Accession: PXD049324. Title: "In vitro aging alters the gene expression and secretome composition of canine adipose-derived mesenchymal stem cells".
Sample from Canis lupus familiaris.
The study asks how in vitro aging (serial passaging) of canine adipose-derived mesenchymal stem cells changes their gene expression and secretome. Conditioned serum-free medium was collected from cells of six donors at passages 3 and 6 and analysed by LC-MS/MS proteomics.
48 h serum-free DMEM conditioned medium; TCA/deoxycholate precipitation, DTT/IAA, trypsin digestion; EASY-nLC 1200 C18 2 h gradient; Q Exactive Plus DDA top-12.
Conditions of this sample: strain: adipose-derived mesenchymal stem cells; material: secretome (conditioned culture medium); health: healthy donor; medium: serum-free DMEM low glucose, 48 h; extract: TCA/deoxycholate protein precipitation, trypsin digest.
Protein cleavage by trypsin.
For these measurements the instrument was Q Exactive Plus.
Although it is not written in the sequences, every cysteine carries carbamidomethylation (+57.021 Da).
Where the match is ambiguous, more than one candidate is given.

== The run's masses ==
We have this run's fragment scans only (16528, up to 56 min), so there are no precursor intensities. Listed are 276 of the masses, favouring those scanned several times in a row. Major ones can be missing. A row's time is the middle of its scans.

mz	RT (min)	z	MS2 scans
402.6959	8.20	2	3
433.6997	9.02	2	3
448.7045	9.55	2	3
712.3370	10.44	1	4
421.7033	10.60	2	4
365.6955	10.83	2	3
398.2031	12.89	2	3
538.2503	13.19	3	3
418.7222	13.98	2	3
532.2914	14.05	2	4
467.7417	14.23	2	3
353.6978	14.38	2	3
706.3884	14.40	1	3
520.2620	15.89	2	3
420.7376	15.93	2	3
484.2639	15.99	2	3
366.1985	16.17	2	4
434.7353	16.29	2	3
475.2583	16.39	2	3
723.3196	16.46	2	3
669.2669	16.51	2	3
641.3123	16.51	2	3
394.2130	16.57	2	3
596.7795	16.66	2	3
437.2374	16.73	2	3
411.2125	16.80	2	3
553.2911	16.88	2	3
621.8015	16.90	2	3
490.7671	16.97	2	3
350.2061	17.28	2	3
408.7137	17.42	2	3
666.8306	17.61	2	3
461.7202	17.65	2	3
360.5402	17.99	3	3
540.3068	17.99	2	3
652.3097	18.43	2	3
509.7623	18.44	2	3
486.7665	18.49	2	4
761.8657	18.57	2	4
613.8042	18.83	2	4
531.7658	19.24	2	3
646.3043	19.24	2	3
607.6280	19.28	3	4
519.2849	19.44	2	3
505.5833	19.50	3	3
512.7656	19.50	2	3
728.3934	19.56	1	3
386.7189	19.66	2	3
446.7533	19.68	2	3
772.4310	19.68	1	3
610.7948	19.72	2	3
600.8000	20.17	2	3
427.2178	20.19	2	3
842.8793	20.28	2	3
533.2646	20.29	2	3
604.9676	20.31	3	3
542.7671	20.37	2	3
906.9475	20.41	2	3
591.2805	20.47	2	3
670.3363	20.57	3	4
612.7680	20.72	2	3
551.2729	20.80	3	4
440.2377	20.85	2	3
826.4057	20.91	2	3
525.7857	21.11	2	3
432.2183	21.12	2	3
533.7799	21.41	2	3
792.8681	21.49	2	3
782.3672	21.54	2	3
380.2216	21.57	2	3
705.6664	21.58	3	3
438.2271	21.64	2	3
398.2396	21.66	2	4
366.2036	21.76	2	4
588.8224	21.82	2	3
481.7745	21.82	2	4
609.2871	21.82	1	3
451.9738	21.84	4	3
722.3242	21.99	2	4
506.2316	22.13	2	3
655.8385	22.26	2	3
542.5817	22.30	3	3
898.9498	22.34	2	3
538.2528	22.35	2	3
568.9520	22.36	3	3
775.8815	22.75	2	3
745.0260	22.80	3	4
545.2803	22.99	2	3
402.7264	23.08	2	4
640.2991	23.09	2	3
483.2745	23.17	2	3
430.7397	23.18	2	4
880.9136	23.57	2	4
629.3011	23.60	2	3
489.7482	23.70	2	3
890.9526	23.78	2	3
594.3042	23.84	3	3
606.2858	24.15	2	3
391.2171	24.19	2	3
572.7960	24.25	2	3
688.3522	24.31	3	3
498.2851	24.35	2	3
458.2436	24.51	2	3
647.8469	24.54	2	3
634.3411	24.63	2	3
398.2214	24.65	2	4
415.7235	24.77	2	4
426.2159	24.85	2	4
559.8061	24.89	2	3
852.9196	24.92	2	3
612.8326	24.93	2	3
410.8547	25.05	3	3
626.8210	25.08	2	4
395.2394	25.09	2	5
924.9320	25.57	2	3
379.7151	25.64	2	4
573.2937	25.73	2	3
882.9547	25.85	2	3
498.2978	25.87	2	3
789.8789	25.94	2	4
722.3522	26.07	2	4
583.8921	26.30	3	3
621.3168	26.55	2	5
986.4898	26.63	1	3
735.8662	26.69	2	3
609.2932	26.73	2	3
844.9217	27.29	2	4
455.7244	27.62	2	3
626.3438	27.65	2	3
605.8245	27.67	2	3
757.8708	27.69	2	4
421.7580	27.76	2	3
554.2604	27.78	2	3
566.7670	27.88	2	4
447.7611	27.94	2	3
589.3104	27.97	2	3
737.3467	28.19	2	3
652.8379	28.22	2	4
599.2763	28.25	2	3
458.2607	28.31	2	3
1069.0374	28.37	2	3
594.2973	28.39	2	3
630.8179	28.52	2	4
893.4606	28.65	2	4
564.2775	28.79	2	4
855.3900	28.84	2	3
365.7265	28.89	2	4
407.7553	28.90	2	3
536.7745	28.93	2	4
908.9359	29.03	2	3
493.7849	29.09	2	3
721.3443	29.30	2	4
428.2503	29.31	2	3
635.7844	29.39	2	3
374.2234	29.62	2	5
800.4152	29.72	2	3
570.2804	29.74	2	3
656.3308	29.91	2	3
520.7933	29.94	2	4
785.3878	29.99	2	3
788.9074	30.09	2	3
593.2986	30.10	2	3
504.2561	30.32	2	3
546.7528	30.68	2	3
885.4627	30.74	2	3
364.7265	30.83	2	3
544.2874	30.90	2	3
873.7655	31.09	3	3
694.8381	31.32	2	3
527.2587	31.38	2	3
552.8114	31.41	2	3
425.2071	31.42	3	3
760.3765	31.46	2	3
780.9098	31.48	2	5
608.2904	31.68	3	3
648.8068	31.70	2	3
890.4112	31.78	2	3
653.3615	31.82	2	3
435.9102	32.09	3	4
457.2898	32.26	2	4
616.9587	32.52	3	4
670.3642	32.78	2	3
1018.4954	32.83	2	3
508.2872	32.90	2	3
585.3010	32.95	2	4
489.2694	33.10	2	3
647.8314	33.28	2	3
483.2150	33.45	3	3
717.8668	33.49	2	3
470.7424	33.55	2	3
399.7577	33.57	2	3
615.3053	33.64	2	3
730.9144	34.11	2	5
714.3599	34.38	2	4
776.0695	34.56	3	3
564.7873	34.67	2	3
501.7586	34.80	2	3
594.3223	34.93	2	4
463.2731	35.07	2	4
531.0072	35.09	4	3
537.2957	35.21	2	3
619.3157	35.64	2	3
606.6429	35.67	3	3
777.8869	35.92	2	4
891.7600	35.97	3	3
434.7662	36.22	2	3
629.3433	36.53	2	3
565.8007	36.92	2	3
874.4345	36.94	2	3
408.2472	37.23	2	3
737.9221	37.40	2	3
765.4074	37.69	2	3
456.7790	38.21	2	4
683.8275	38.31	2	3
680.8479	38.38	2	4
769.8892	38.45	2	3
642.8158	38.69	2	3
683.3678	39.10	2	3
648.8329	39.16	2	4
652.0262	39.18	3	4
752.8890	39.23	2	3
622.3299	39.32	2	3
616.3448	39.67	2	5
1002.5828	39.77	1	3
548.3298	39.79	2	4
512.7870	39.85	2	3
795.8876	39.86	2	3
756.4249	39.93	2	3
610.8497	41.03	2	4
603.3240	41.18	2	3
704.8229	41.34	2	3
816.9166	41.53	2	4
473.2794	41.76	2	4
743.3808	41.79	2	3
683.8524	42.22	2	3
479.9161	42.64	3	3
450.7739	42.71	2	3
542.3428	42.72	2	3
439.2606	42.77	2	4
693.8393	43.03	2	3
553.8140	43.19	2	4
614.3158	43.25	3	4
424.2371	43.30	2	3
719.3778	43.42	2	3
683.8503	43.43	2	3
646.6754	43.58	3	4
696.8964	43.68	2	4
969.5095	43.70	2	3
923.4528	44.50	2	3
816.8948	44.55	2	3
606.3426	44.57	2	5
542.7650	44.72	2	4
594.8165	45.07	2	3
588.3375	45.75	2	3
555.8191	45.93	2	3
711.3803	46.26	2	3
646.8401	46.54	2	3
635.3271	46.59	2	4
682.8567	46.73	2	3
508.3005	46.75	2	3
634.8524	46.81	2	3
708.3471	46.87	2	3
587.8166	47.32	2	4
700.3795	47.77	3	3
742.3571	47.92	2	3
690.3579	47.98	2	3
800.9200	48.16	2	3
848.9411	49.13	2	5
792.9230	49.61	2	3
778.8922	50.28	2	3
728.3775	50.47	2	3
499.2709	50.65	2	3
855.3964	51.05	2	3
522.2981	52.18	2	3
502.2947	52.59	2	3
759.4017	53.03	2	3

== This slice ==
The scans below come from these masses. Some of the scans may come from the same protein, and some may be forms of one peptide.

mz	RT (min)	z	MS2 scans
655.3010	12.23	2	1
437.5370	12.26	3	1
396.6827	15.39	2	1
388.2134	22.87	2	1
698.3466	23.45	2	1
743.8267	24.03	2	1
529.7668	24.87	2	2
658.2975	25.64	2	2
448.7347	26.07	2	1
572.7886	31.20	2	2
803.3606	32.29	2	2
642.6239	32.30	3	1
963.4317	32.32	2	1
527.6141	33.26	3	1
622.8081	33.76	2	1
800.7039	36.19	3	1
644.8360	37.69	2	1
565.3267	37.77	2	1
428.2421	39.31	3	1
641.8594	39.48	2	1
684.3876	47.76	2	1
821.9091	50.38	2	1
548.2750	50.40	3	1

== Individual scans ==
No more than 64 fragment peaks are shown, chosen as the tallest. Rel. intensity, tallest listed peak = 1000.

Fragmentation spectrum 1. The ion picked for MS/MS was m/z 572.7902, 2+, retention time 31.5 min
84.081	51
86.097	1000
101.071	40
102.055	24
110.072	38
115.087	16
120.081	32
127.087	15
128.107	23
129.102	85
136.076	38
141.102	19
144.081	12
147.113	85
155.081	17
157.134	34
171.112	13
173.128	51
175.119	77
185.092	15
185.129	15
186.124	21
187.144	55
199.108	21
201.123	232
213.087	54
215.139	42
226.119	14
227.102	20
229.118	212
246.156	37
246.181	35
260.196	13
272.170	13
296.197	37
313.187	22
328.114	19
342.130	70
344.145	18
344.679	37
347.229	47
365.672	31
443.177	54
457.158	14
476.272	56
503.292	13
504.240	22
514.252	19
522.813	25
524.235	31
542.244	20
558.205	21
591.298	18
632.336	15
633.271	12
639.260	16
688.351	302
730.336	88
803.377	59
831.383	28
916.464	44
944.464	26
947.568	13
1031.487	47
What each peak is: 84.081 = K-NH3 immonium; 86.097 = L/I immonium; 102.055 = E immonium; 129.102 = y1-H2O; 147.113 = y1; 185.092 = int. DP-CO; 201.123 = a2; 213.087 = int. DP; 229.118 = b2; 246.181 = y2; 328.114 = int. DPD; 342.130 = int. PDE; 344.145 = int. DID; 344.679 = y6++; 347.229 = y3; 443.177 = int. PDET; 457.158 = int. DPDE; 476.272 = y4; 542.244 = int. PDETV; 591.298 = y5; 688.351 = y6; 803.377 = y7; 916.464 = y8; 1031.487 = y9
Hits:
1. IDIDPDETVK	99%
Source protein: UV excision repair protein RAD23 (RAD23B, A0A8I3NK06)

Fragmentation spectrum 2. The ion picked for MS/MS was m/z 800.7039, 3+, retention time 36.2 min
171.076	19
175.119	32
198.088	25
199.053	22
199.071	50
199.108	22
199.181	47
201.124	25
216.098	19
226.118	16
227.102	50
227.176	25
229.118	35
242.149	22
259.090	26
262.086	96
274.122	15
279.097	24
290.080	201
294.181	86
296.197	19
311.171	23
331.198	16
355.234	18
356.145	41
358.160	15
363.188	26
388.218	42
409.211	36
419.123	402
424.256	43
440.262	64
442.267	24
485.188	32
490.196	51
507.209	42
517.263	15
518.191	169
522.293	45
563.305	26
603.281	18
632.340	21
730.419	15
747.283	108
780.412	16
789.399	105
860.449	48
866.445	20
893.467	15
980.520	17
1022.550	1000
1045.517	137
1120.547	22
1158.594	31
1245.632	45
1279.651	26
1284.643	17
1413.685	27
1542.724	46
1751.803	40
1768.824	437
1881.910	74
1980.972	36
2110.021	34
What each peak is: no ion series assigned
Hits: not identified

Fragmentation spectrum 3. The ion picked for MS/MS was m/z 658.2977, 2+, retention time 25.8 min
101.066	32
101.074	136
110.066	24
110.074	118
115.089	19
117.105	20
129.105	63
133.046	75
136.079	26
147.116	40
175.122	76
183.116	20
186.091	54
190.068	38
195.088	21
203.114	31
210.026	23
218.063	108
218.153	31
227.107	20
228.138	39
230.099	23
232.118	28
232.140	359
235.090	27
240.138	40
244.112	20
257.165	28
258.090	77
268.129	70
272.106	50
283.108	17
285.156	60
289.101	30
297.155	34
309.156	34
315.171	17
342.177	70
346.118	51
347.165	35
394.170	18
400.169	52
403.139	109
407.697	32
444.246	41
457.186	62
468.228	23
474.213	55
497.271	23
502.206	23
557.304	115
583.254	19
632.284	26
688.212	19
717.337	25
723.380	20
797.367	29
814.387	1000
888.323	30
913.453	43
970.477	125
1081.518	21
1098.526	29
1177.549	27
What each peak is: 175.122 = y1; 190.068 = a2; 218.063 = b2; 232.140 = y2; 258.090 = int. PC; 285.156 = int. QGV; 346.118 = b3; 347.165 = y3; 403.139 = b4; 407.697 = y7++; 468.228 = int. PCPI; 474.213 = a5; 502.206 = b5; 557.304 = y5; 583.254 = int. PCPID; 717.337 = y6; 797.367 = y7-NH3; 814.387 = y7; 913.453 = y8; 970.477 = y9; 1081.518 = y10-NH3; 1098.526 = y10
Hits:
1. GCQGVPCPIDGR	99%
Source protein: Thrombospondin-2 (THBS2, A0A8I3NB75)

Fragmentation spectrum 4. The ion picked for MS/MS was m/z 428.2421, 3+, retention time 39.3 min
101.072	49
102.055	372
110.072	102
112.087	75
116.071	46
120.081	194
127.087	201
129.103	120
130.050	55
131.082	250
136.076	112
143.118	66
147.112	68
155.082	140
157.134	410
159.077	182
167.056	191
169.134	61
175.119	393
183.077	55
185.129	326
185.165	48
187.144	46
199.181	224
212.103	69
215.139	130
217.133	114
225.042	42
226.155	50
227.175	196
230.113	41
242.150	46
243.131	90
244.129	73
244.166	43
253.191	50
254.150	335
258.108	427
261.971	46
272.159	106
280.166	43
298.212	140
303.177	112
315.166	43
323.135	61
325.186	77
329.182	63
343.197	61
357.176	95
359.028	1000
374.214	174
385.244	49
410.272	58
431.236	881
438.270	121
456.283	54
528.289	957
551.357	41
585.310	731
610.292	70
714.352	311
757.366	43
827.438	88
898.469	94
What each peak is: 101.072 = Q immonium; 102.055 = E immonium; 112.087 = R-NH3 immonium; 127.087 = int. GP-CO; 131.082 = a2; 155.082 = int. GP; 157.134 = int. LA-CO; 159.077 = b2; 175.119 = y1; 185.129 = int. LA; 187.144 = int. TL-CO; 199.181 = int. LL-CO; 212.103 = int. GPG; 215.139 = int. TL; 227.175 = int. LL; 243.131 = int. LE; 244.166 = a3; 254.150 = b3-H2O; 272.159 = b3; 298.212 = int. LLA; 303.177 = y2; 374.214 = y3; 385.244 = b4; 431.236 = y4; 438.270 = b5-H2O; 456.283 = b5; 528.289 = y5; 551.357 = b6-H2O; 585.310 = y6; 714.352 = y7; 827.438 = y8; 898.469 = y9
Hits:
1. GTLLALEGPGAQR	99%
Source protein: Thrombospondin-2 (THBS2, A0A8I3NB75)

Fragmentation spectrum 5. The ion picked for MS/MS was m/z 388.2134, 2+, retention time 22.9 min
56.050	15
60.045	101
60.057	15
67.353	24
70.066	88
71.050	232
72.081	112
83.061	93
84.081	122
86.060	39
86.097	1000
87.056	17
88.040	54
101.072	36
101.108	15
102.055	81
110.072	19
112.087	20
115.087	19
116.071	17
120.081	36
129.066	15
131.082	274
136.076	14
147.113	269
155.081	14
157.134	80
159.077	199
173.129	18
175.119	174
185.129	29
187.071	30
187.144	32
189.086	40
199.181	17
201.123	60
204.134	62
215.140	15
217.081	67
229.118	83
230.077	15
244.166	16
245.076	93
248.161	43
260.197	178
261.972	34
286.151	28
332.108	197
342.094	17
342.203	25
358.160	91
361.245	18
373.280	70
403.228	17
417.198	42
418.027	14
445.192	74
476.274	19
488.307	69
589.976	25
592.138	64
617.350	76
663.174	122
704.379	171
What each peak is: 60.045 = S immonium; 84.081 = K-NH3 immonium; 86.097 = L/I immonium; 88.040 = D immonium; 101.108 = K immonium; 102.055 = E immonium; 131.082 = a2; 147.113 = y1; 159.077 = b2; 189.086 = int. SE-CO; 201.123 = int. DL-CO; 217.081 = int. SE; 229.118 = int. DL; 245.076 = int. ED; 260.197 = y2; 332.108 = int. SED; 342.203 = int. DLL; 358.160 = int. EDL; 373.280 = y3; 445.192 = int. SEDL; 488.307 = y4; 617.350 = y5; 704.379 = y6
Hits:
1. ASEDLLK	98%
Source protein: Nucleoside diphosphate kinase A (NME1, Q50KA9) (or a close relative)

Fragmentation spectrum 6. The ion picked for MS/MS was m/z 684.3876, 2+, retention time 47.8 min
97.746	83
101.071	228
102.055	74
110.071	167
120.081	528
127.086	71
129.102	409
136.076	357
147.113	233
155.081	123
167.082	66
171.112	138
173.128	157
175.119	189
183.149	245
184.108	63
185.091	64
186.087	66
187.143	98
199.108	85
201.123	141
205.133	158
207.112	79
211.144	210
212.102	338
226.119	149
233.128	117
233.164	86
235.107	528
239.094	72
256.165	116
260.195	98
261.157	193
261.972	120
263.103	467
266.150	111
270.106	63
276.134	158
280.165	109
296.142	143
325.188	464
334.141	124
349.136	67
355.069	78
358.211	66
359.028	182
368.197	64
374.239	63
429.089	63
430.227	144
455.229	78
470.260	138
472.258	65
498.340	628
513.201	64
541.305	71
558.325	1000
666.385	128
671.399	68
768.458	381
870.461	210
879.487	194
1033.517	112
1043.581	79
What each peak is: 101.071 = Q immonium; 120.081 = F immonium; 129.102 = y1-H2O; 147.113 = y1; 184.108 = a2; 212.102 = b2; 261.157 = y2; 325.188 = b3; 358.211 = int. PLF; 374.239 = y3; 455.229 = b4-NH3; 472.258 = b4; 541.305 = y5-NH3; 558.325 = y5; 671.399 = y6; 768.458 = y7; 879.487 = y8-NH3; 1043.581 = y9
Hits:
1. NPLFQPIPSLNK	99%
Source protein: Hydroxyacyl-coenzyme A dehydrogenase, mitochondrial (HADH, A0A8C0Z3V0)

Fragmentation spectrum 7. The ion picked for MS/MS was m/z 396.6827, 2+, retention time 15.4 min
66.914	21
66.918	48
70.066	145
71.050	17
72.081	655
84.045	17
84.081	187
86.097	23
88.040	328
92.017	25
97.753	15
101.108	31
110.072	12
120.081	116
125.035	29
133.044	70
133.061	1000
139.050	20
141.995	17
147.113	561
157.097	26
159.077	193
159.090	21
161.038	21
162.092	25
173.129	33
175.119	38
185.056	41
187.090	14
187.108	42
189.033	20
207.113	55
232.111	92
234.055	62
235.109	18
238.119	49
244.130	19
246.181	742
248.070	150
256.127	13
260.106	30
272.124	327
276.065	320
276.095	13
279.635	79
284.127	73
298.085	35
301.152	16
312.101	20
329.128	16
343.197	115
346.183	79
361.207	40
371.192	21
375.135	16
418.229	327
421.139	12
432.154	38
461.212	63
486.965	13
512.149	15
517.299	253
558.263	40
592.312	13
What each peak is: 72.081 = V immonium; 84.081 = K-NH3 immonium; 88.040 = a1; 101.108 = K immonium; 133.044 = C(cam) immonium; 147.113 = y1; 157.097 = int. VG; 232.111 = int. CV-CO; 246.181 = y2; 248.070 = a2; 260.106 = int. CV; 272.124 = int. VGD; 276.065 = b2; 343.197 = y3-H2O; 361.207 = y3; 371.192 = int. VGDV; 375.135 = b3; 418.229 = y4; 432.154 = b4; 517.299 = y5
Hits:
1. DCVGDVK	95%
Source protein: Thrombospondin-2 (THBS2, A0A8I3NB75)

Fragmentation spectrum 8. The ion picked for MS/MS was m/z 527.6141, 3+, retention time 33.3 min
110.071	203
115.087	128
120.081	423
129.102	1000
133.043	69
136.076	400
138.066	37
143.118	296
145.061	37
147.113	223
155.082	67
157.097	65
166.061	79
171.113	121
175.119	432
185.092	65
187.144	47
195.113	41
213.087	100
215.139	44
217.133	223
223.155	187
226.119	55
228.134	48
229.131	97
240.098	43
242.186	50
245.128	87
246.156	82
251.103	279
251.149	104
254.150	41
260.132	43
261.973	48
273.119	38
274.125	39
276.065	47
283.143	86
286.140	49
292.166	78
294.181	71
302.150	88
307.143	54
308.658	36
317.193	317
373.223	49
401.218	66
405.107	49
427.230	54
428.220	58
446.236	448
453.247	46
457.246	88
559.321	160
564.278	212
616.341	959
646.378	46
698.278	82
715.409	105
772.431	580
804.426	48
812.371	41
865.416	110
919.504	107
What each peak is: 120.081 = F immonium; 129.102 = int. GV-CO; 136.076 = Y immonium; 143.118 = int. GL-CO; 145.061 = int. GS; 157.097 = int. GV; 171.113 = int. GL; 175.119 = y1; 217.133 = int. PF-CO; 226.119 = int. QP; 229.131 = y2-NH3; 245.128 = int. PF; 246.156 = y2; 273.119 = int. GSQ; 292.166 = b2; 302.150 = int. PFG; 317.193 = y3; 401.218 = int. PFGV; 428.220 = y4-H2O; 446.236 = y4; 559.321 = y5; 564.278 = b5; 616.341 = y6; 715.409 = y7; 772.431 = y8; 865.416 = b8; 919.504 = y9
Hits:
1. YKGSQPFGVGLEAAR isolated at M+1	99%
Source protein: Thrombospondin-2 (THBS2, A0A8I3NB75)

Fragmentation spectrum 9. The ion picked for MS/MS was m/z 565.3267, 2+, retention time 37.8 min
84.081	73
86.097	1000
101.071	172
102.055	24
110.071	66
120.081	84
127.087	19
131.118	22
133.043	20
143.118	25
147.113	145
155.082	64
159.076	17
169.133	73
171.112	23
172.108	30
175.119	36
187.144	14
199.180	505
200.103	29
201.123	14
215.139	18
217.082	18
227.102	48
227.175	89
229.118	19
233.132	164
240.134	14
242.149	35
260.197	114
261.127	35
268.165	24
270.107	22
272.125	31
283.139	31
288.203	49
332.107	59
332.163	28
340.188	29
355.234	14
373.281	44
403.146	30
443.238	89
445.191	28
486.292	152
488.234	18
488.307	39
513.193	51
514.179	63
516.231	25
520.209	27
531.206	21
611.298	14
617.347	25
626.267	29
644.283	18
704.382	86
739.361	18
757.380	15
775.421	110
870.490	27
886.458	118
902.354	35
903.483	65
Compared with scan 5, this peptide measures about 354.23 Da heavier. Recurring here: scan 5's y1, y2, y3, y4, y5 and y6.
What each peak is: 84.081 = K-NH3 immonium; 86.097 = L/I immonium; 101.071 = Q immonium; 102.055 = E immonium; 147.113 = y1; 159.076 = int. AS; 172.108 = int. QA-CO; 199.180 = a2; 200.103 = int. QA; 201.123 = int. DL-CO; 217.082 = int. SE; 227.175 = b2; 229.118 = int. DL; 242.149 = int. IQ; 260.197 = y2; 332.107 = int. SED; 355.234 = b3; 373.281 = y3; 403.146 = int. ASED; 443.238 = y8-H2O++; 445.191 = int. SEDL; 488.307 = y4; 617.347 = y5; 704.382 = y6; 739.361 = b7-H2O; 757.380 = b7; 775.421 = y7; 886.458 = y8-NH3; 903.483 = y8
Hits:
1. LIQASEDLLK	99%
Source protein: Nucleoside diphosphate kinase A (NME1, Q50KA9)

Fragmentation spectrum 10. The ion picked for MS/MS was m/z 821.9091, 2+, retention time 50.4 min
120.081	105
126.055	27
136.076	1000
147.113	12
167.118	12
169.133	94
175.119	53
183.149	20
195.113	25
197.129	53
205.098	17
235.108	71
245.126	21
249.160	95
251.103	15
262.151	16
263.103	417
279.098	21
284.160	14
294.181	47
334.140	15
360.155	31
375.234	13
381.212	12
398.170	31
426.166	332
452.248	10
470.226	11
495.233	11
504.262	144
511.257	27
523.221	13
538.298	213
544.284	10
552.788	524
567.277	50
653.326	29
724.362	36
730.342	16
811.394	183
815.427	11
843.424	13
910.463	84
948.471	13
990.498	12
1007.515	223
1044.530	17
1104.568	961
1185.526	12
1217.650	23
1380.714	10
What each peak is: 120.081 = F immonium; 136.076 = Y immonium; 167.118 = int. PP-CO; 169.133 = int. PV-CO; 175.119 = y1; 195.113 = int. PP; 197.129 = int. PV; 235.108 = a2; 245.126 = y2-NH3; 251.103 = int. DY-CO; 262.151 = y2; 263.103 = b2; 279.098 = int. DY; 284.160 = int. PVS; 294.181 = int. PPV; 375.234 = y3; 381.212 = int. PPVS; 398.170 = a3; 426.166 = b3; 452.248 = int. PPVSA; 470.226 = int. PVSAD; 504.262 = y9++; 538.298 = y4; 552.788 = y10++; 567.277 = int. PPVSAD; 653.326 = y5; 724.362 = y6; 811.394 = y7; 910.463 = y8; 990.498 = b9; 1007.515 = y9; 1104.568 = y10; 1217.650 = y11; 1380.714 = y12
Hits:
1. FDYIPPVSADYLSR	99%
Source protein: Thrombospondin-2 (THBS2, A0A8I3NB75)

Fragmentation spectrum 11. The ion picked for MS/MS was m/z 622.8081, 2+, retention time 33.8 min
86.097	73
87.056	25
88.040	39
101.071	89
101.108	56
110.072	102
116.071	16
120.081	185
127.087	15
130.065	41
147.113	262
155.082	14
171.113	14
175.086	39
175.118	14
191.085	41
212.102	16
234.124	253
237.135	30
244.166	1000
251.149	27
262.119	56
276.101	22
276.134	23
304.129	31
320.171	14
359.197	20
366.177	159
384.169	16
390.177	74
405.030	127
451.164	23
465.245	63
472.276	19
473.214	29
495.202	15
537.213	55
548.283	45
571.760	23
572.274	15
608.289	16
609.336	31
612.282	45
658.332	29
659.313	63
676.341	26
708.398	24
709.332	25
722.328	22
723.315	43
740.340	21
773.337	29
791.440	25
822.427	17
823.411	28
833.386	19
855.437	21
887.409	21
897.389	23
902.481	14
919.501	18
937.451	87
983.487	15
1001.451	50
What each peak is: 86.097 = L/I immonium; 87.056 = a1; 88.040 = D immonium; 101.071 = Q immonium; 101.108 = K immonium; 110.072 = H immonium; 120.081 = F immonium; 147.113 = y1; 234.124 = a2; 237.135 = int. VH; 244.166 = y2; 251.149 = int. HL; 262.119 = b2; 276.101 = int. QM(ox); 276.134 = int. FQ; 366.177 = int. HLD; 384.169 = int. M(ox)VH; 390.177 = b3; 465.245 = int. VHLD; 472.276 = y4; 473.214 = b4-CH4SO; 537.213 = b4; 609.336 = y5; 708.398 = y6; 773.337 = b6; 791.440 = y7-CH4SO; 822.427 = b7-CH4SO; 855.437 = y7; 919.501 = y8-CH4SO; 937.451 = b8-CH4SO; 1001.451 = b8
Hits:
1. NFQM(ox)VHLDPK	99%
Source protein: Thrombospondin-2 (THBS2, A0A8I3NB75)

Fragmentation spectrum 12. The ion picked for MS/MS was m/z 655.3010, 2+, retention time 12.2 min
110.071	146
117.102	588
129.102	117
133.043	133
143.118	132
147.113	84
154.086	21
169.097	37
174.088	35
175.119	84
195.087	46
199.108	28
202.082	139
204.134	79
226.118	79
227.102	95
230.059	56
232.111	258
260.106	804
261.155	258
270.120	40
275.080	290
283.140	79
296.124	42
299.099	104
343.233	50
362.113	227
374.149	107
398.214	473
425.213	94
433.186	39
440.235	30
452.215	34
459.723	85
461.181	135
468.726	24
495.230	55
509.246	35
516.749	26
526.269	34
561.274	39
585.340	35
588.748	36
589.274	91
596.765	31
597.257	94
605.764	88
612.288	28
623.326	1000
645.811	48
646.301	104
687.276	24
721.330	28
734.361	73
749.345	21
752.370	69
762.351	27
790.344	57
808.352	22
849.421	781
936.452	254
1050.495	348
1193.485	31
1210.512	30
What each peak is: 110.071 = H immonium; 129.102 = y1-H2O; 133.043 = C(cam) immonium; 147.113 = y1; 174.088 = int. NS-CO; 195.087 = int. HG; 199.108 = int. PE-CO; 202.082 = int. NS; 204.134 = y2; 226.118 = int. PQ; 227.102 = int. PE; 232.111 = a2; 260.106 = b2; 261.155 = y3; 275.080 = int. CN; 362.113 = int. CNS; 374.149 = b3; 398.214 = y4; 425.213 = y8++; 433.186 = a4; 452.215 = int. PEPQ; 459.723 = y9-H2O++; 461.181 = b4; 468.726 = y9++; 509.246 = y5-NH3; 516.749 = y10-H2O++; 526.269 = y5; 589.274 = int. PEPQH; 596.765 = y11-H2O++; 597.257 = y11-NH3++; 605.764 = y11++; 623.326 = y6; 646.301 = prec-H2O++; 687.276 = b6; 734.361 = y7-H2O; 752.370 = y7; 849.421 = y8; 936.452 = y9; 1050.495 = y10
Hits:
1. VCNSPEPQHGGK	99%
Source protein: Thrombospondin-2 (THBS2, A0A8I3NB75)

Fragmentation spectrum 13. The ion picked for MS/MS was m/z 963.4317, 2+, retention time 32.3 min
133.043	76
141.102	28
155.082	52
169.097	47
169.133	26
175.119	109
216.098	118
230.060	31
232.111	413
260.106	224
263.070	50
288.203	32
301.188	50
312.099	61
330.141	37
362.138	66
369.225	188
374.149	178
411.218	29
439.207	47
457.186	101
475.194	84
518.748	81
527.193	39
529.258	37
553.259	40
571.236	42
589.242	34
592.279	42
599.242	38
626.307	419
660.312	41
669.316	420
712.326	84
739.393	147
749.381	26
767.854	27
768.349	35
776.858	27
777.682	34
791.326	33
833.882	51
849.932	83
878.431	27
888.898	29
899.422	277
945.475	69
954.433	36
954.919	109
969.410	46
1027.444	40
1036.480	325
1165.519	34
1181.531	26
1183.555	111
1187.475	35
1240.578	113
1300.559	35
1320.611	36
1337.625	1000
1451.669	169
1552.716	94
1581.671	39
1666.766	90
What each peak is: 133.043 = a1; 155.082 = int. PG; 175.119 = y1; 216.098 = int. NT; 232.111 = a2; 260.106 = b2; 330.141 = int. NTN; 369.225 = y3; 374.149 = b3; 439.207 = int. PGFH; 457.186 = b4-H2O; 475.194 = b4; 518.748 = y8++; 529.258 = y4; 571.236 = b5-H2O; 589.242 = b5; 592.279 = y9++; 599.242 = int. PGFHC; 626.307 = y5; 669.316 = y11++; 712.326 = int. PGFHCL; 739.393 = y6; 767.854 = y13-H2O++; 768.349 = y13-NH3++; 776.858 = y13++; 833.882 = y14++; 899.422 = y7; 954.433 = prec-H2O++; 954.919 = prec-NH3++; 1027.444 = b9; 1036.480 = y8; 1183.555 = y9; 1187.475 = b10; 1240.578 = y10; 1300.559 = b11; 1320.611 = y11-NH3; 1337.625 = y11; 1451.669 = y12; 1552.716 = y13; 1666.766 = y14
Hits:
1. CVNTNPGFHCLPCPPR	99%
Source protein: Thrombospondin-2 (THBS2, A0A8I3NB75)

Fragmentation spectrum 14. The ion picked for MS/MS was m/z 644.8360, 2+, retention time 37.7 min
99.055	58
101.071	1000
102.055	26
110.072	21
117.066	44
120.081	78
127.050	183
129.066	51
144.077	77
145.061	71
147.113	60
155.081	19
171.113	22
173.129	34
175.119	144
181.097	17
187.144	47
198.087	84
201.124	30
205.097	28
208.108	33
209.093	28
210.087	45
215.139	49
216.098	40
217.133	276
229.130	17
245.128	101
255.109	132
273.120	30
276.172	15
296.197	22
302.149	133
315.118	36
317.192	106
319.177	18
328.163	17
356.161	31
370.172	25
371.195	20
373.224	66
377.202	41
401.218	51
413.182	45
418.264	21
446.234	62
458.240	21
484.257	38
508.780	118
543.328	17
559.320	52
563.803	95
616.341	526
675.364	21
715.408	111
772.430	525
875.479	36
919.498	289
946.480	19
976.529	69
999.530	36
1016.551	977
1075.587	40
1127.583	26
What each peak is: 101.071 = Q immonium; 102.055 = E immonium; 117.066 = a2; 120.081 = F immonium; 127.050 = b2-H2O; 145.061 = b2; 171.113 = int. GL; 175.119 = y1; 198.087 = int. SQ-H2O; 205.097 = int. FG; 216.098 = int. SQ; 217.133 = int. PF-CO; 229.130 = y2-NH3; 245.128 = int. PF; 255.109 = b3-H2O; 273.120 = b3; 302.149 = int. PFG; 317.192 = y3; 370.172 = b4; 371.195 = int. GLEA; 401.218 = int. PFGV; 446.234 = y4; 458.240 = int. PFGVG; 508.780 = y10++; 559.320 = y5; 563.803 = y11-H2O++; 616.341 = y6; 715.408 = y7; 772.430 = y8; 919.498 = y9; 999.530 = y10-NH3; 1016.551 = y10; 1127.583 = y11-NH3
Hits:
1. GSQPFGVGLEAAR	99%
Source protein: Thrombospondin-2 (THBS2, A0A8I3NB75)

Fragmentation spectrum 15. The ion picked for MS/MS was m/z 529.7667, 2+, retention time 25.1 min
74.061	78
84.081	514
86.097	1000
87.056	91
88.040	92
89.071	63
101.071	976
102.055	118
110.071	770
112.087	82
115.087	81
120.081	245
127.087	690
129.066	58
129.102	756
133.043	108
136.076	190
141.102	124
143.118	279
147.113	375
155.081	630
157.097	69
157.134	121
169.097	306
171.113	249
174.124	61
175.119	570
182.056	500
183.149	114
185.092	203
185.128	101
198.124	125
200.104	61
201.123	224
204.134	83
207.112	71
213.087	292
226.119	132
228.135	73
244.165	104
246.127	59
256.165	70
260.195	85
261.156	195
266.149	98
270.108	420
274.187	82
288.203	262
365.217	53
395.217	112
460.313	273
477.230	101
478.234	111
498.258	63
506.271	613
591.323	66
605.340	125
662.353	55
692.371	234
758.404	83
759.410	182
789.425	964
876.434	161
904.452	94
What each peak is: 88.040 = D immonium; 112.087 = R-NH3 immonium; 127.087 = a2; 136.076 = Y immonium; 155.081 = b2; 175.119 = y1; 270.108 = b3; 395.217 = y7++; 506.271 = y4; 605.340 = y5; 692.371 = y6; 789.425 = y7; 904.452 = y8
Hits:
1. GPDPSVPAYR	99%
Source protein: Thrombospondin-2 (THBS2, A0A8I3NB75)

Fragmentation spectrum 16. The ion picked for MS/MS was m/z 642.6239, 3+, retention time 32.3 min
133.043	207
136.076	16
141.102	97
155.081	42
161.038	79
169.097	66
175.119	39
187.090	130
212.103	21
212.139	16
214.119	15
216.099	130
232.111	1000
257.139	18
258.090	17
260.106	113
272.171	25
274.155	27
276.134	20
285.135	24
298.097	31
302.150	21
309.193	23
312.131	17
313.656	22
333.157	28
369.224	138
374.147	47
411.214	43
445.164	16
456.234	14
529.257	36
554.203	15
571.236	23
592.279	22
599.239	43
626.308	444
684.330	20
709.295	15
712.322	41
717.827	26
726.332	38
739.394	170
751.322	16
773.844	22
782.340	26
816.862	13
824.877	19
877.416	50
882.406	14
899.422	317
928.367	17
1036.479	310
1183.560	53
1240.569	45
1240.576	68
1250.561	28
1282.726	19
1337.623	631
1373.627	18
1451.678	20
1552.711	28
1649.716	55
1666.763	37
The same neutral mass as scan 13, in a different charge state and at about the same time. The peaks in common include that scan's y8, y9, y9++, y10, y11, y12, y13 and y14.
What each peak is: 133.043 = a1; 155.081 = int. PG; 175.119 = y1; 212.103 = int. NP; 214.119 = int. VN; 216.099 = int. NT; 232.111 = a2; 257.139 = int. FH-CO; 258.090 = int. PC; 260.106 = b2; 272.171 = y2; 285.135 = int. FH; 298.097 = int. HC; 302.150 = int. PGF; 313.656 = y5++; 369.224 = y3; 374.147 = b3; 445.164 = int. FHC; 529.257 = y4; 592.279 = y9++; 599.239 = int. PGFHC; 626.308 = y5; 712.322 = int. PGFHCL; 717.827 = y12-NH3++; 726.332 = y12++; 739.394 = y6; 824.877 = y14-H2O++; 899.422 = y7; 1036.479 = y8; 1183.560 = y9; 1240.569 = y10; 1337.623 = y11; 1451.678 = y12; 1552.711 = y13; 1649.716 = y14-NH3; 1666.763 = y14
Hits:
1. CVNTNPGFHCLPCPPR	99%
Source protein: Thrombospondin-2 (THBS2, A0A8I3NB75)

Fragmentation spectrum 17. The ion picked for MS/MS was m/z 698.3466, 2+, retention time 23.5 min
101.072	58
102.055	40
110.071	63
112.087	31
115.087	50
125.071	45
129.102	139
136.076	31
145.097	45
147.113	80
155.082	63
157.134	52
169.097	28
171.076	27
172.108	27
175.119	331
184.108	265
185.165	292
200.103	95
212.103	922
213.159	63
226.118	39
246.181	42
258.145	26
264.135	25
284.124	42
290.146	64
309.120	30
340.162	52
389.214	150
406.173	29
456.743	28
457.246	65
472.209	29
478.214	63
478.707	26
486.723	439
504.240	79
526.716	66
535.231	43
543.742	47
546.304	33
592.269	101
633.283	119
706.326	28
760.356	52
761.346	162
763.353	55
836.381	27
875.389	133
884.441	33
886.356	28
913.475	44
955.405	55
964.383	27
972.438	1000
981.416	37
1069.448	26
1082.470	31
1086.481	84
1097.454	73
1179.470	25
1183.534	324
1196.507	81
What each peak is: 101.072 = Q immonium; 102.055 = E immonium; 112.087 = R-NH3 immonium; 175.119 = y1; 184.108 = int. PN-CO; 185.165 = a2; 212.103 = int. PN; 213.159 = b2; 290.146 = y2; 340.162 = int. PNQ; 389.214 = y3; 478.214 = y8-NH3++; 486.723 = y8++; 504.240 = y4; 535.231 = y9-NH3++; 543.742 = y9++; 592.269 = y10++; 633.283 = y5; 761.346 = y6; 875.389 = y7; 955.405 = y8-NH3; 972.438 = y8; 1069.448 = y9-NH3; 1086.481 = y9; 1183.534 = y10
Hits:
1. LVPNPNQEDVDR	99%
Source protein: Cartilage oligomeric matrix protein (COMP, A0A8C0TII3)

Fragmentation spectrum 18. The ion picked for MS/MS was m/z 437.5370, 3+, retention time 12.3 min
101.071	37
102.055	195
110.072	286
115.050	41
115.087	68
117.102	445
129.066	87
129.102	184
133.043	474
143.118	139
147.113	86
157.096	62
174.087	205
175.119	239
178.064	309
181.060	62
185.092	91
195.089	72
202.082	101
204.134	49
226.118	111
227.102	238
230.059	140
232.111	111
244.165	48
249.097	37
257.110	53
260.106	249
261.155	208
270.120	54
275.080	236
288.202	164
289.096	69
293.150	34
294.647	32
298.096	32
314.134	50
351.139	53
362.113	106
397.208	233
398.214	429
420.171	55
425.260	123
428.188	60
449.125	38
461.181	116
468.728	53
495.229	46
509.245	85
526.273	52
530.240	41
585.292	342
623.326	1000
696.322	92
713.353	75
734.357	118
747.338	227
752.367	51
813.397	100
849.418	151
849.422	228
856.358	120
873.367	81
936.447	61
What each peak is: 101.071 = Q immonium; 102.055 = E immonium; 110.072 = H immonium; 129.102 = y1-H2O; 133.043 = C(cam) immonium; 147.113 = y1; 204.134 = y2; 232.111 = a2; 260.106 = b2; 261.155 = y3; 314.134 = int. SPE; 362.113 = int. CNS; 398.214 = y4; 461.181 = b4; 468.728 = y9++; 509.245 = y5-NH3; 526.273 = y5; 623.326 = y6; 734.357 = y7-H2O; 752.367 = y7; 849.422 = y8; 936.447 = y9
Hits:
1. VCNSPEPQHGGK isolated at M+1	99%
Source protein: Thrombospondin-2 (THBS2, A0A8I3NB75)

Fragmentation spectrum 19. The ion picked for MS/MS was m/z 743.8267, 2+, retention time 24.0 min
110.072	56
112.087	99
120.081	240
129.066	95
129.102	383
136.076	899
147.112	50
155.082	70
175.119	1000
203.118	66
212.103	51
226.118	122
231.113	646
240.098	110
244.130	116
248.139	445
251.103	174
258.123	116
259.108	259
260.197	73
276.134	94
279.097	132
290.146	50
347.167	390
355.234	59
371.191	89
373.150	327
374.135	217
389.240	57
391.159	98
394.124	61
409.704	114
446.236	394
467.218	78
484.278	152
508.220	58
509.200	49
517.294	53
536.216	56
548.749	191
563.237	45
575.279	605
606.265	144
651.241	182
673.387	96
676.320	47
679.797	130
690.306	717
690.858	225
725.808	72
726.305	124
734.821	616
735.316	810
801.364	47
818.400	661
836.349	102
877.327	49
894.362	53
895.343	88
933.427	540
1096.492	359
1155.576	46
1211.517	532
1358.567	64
What each peak is: 112.087 = R-NH3 immonium; 120.081 = F immonium; 136.076 = Y immonium; 175.119 = y1; 244.130 = int. DK; 248.139 = a2; 251.103 = int. DY-CO; 258.123 = b2-H2O; 259.108 = b2-NH3; 276.134 = b2; 279.097 = int. DY; 290.146 = y2; 347.167 = y3; 373.150 = b3-H2O; 374.135 = b3-NH3; 391.159 = b3; 394.124 = int. DYD; 409.704 = y7++; 446.236 = y4; 467.218 = y8++; 536.216 = b4-H2O; 548.749 = y9++; 575.279 = y5; 606.265 = y10++; 651.241 = b5-H2O; 679.797 = y11++; 690.306 = y6; 734.821 = prec-H2O++; 735.316 = prec-NH3++; 818.400 = y7; 894.362 = b7-H2O; 895.343 = b7-NH3; 933.427 = y8; 1096.492 = y9; 1211.517 = y10
Hits:
1. QFDYDKDEVGDR	99%
Source protein: Thrombospondin-2 (THBS2, A0A8I3NB75)

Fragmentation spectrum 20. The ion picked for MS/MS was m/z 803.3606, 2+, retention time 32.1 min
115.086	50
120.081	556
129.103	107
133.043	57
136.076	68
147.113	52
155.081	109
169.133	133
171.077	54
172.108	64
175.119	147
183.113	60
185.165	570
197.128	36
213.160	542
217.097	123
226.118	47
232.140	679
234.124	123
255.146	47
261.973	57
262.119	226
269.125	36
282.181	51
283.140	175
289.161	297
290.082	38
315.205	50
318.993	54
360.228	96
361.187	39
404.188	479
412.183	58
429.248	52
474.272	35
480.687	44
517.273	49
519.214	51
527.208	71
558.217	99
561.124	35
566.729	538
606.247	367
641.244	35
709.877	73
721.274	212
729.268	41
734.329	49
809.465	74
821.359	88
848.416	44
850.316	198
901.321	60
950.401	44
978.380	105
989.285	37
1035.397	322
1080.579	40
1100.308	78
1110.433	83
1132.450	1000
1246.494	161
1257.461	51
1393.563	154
What each peak is: 120.081 = F immonium; 155.081 = int. PG; 175.119 = y1; 185.165 = a2; 213.160 = b2; 232.140 = y2; 234.124 = int. FN-CO; 262.119 = int. FN; 269.125 = int. NPG; 283.140 = int. PGQ; 360.228 = b3; 361.187 = int. VFN; 404.188 = y4; 412.183 = int. PGQE; 474.272 = b4; 480.687 = y9-H2O++; 519.214 = y5; 527.208 = int. PGQED; 558.217 = y11-NH3++; 566.729 = y11++; 606.247 = y6; 721.274 = y7; 850.316 = y8; 978.380 = y9; 1035.397 = y10; 1132.450 = y11; 1246.494 = y12; 1393.563 = y13
Hits:
1. LVFNPGQEDSDGDGR	99%
Source protein: Thrombospondin-2 (THBS2, A0A8I3NB75)

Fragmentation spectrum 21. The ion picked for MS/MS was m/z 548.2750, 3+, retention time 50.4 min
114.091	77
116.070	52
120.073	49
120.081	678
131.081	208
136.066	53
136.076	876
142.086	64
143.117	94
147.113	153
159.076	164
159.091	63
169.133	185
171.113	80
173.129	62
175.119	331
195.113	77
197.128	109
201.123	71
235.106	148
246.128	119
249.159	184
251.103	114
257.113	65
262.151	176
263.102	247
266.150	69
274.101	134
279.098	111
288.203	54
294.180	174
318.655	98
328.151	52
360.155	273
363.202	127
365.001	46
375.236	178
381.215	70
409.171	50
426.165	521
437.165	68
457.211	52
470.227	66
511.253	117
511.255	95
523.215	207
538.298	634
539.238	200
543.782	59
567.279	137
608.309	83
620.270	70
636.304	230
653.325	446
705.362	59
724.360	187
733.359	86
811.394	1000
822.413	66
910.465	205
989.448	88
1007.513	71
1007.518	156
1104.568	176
The same neutral mass as scan 10, in a different charge state and at about the same time. Shared peaks include scan 10's y3, y4, y5, y6, y7, y8, y9 and y10.
What each peak is: 120.081 = F immonium; 131.081 = int. SA-CO; 136.076 = Y immonium; 159.076 = int. SA; 169.133 = int. PV-CO; 173.129 = int. LS-CO; 175.119 = y1; 195.113 = int. PP; 197.128 = int. PV; 201.123 = int. LS; 235.106 = a2; 251.103 = int. DY-CO; 262.151 = y2; 263.102 = b2; 274.101 = int. SAD; 279.098 = int. DY; 294.180 = int. PPV; 318.655 = y5-NH3++; 375.236 = y3; 381.215 = int. PPVS; 426.165 = b3; 437.165 = int. SADY; 470.227 = int. PVSAD; 538.298 = y4; 543.782 = y10-H2O++; 567.279 = int. PPVSAD; 608.309 = a5; 636.304 = b5; 653.325 = y5; 705.362 = a6; 724.360 = y6; 733.359 = b6; 811.394 = y7; 910.465 = y8; 1007.513 = y9; 1104.568 = y10
Hits:
1. FDYIPPVSADYLSR	99%
Source protein: Thrombospondin-2 (THBS2, A0A8I3NB75)

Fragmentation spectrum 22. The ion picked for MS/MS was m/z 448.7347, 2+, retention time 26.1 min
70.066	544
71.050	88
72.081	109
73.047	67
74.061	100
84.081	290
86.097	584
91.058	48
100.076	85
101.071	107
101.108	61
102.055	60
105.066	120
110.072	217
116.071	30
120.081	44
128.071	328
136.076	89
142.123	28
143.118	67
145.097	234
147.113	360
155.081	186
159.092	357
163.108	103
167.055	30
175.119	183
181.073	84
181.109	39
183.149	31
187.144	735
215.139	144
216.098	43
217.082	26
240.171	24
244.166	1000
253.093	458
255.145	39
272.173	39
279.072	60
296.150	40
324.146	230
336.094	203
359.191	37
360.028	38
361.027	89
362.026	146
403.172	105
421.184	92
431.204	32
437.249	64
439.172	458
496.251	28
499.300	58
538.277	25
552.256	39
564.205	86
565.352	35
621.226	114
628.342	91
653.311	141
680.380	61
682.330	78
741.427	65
What each peak is: 70.066 = P immonium; 74.061 = a1; 84.081 = K-NH3 immonium; 86.097 = L/I immonium; 101.108 = K immonium; 110.072 = H immonium; 147.113 = y1; 159.092 = W immonium; 187.144 = a2; 215.139 = b2; 244.166 = y2; 253.093 = int. HD; 296.150 = int. WH-CO; 324.146 = int. WH; 359.191 = y3; 439.172 = int. WHD; 496.251 = y4; 538.277 = b4; 552.256 = int. LWHD; 682.330 = y5
Hits:
1. TLWHDPK	98%
Source protein: Thrombospondin-2 (THBS2, A0A8I3NB75)

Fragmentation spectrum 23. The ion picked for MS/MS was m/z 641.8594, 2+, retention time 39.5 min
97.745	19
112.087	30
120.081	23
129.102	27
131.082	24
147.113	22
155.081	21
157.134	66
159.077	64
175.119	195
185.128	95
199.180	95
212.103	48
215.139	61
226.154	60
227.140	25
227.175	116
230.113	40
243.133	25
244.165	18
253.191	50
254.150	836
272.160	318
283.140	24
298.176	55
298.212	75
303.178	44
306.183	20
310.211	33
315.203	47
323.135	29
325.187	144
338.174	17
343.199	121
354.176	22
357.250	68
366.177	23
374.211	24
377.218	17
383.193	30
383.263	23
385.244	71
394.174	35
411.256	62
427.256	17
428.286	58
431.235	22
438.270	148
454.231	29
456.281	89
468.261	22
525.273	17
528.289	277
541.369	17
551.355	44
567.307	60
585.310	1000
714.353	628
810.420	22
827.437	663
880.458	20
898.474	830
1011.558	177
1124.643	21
Same neutral mass as scan 4, in a different charge state and at about the same time. Recurring here: scan 4's y2, y3, y4, y5, y6, y7, y8 and y9.
What each peak is: 112.087 = R-NH3 immonium; 131.082 = a2; 155.081 = int. GP; 157.134 = int. LA-CO; 159.077 = b2; 175.119 = y1; 185.128 = int. LA; 199.180 = int. LL-CO; 212.103 = int. GPG; 215.139 = int. TL; 227.175 = int. LL; 243.133 = int. LE; 244.165 = a3; 254.150 = b3-H2O; 272.160 = b3; 283.140 = int. GPGA; 298.212 = int. LLA; 303.178 = y2; 354.176 = int. PGAQ; 357.250 = a4; 374.211 = y3; 385.244 = b4; 427.256 = int. LALE; 428.286 = a5; 431.235 = y4; 438.270 = b5-H2O; 456.281 = b5; 528.289 = y5; 551.355 = b6-H2O; 585.310 = y6; 714.353 = y7; 827.437 = y8; 880.458 = y9-H2O; 898.474 = y9; 1011.558 = y10; 1124.643 = y11
Hits:
1. GTLLALEGPGAQR	99%
Source protein: Thrombospondin-2 (THBS2, A0A8I3NB75)

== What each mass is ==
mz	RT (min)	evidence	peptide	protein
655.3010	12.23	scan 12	VCNSPEPQHGGK	THBS2
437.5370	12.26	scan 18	VCNSPEPQHGGK isolated at M+1	THBS2
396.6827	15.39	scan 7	DCVGDVK	THBS2
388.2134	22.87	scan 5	ASEDLLK	NME1 (or a close relative)
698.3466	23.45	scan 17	LVPNPNQEDVDR	COMP
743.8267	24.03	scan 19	QFDYDKDEVGDR	THBS2
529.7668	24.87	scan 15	GPDPSVPAYR	THBS2
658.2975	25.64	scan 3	GCQGVPCPIDGR	THBS2
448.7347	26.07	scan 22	TLWHDPK	THBS2
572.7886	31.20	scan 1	IDIDPDETVK	RAD23B
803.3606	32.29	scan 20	LVFNPGQEDSDGDGR	THBS2
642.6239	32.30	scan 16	CVNTNPGFHCLPCPPR	THBS2
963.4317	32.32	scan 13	CVNTNPGFHCLPCPPR	THBS2
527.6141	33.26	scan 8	YKGSQPFGVGLEAAR isolated at M+1	THBS2
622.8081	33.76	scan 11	NFQM(ox)VHLDPK	THBS2
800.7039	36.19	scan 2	not assigned	-
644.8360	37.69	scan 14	GSQPFGVGLEAAR	THBS2
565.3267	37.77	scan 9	LIQASEDLLK	NME1
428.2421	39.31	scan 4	GTLLALEGPGAQR	THBS2
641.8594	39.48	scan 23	GTLLALEGPGAQR	THBS2
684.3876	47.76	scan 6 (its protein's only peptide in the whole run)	NPLFQPIPSLNK	HADH (rests on one peptide)
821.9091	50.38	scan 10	FDYIPPVSADYLSR	THBS2
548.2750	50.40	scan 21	FDYIPPVSADYLSR	THBS2

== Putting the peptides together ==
- Scans 3, 4, 7, 8, 10, 11, 12, 13, 14, 15, 16, 18, 19, 20, 21, 22 and 23: 13 peptides of Thrombospondin-2 (THBS2, A0A8I3NB75). These scans cover residues 103-112, 116-129, 154-166, 540-551, 575-593, 665-695, 819-830, 969-983, 1016-1025 and 1149-1155 of its 1227 residues.
- Scans 5 and 9: 2 peptides of Nucleoside diphosphate kinase A (NME1, Q50KA9). These scans cover residues 40-49 of its 152 residues. 1 of the peptides could also come from a close relative.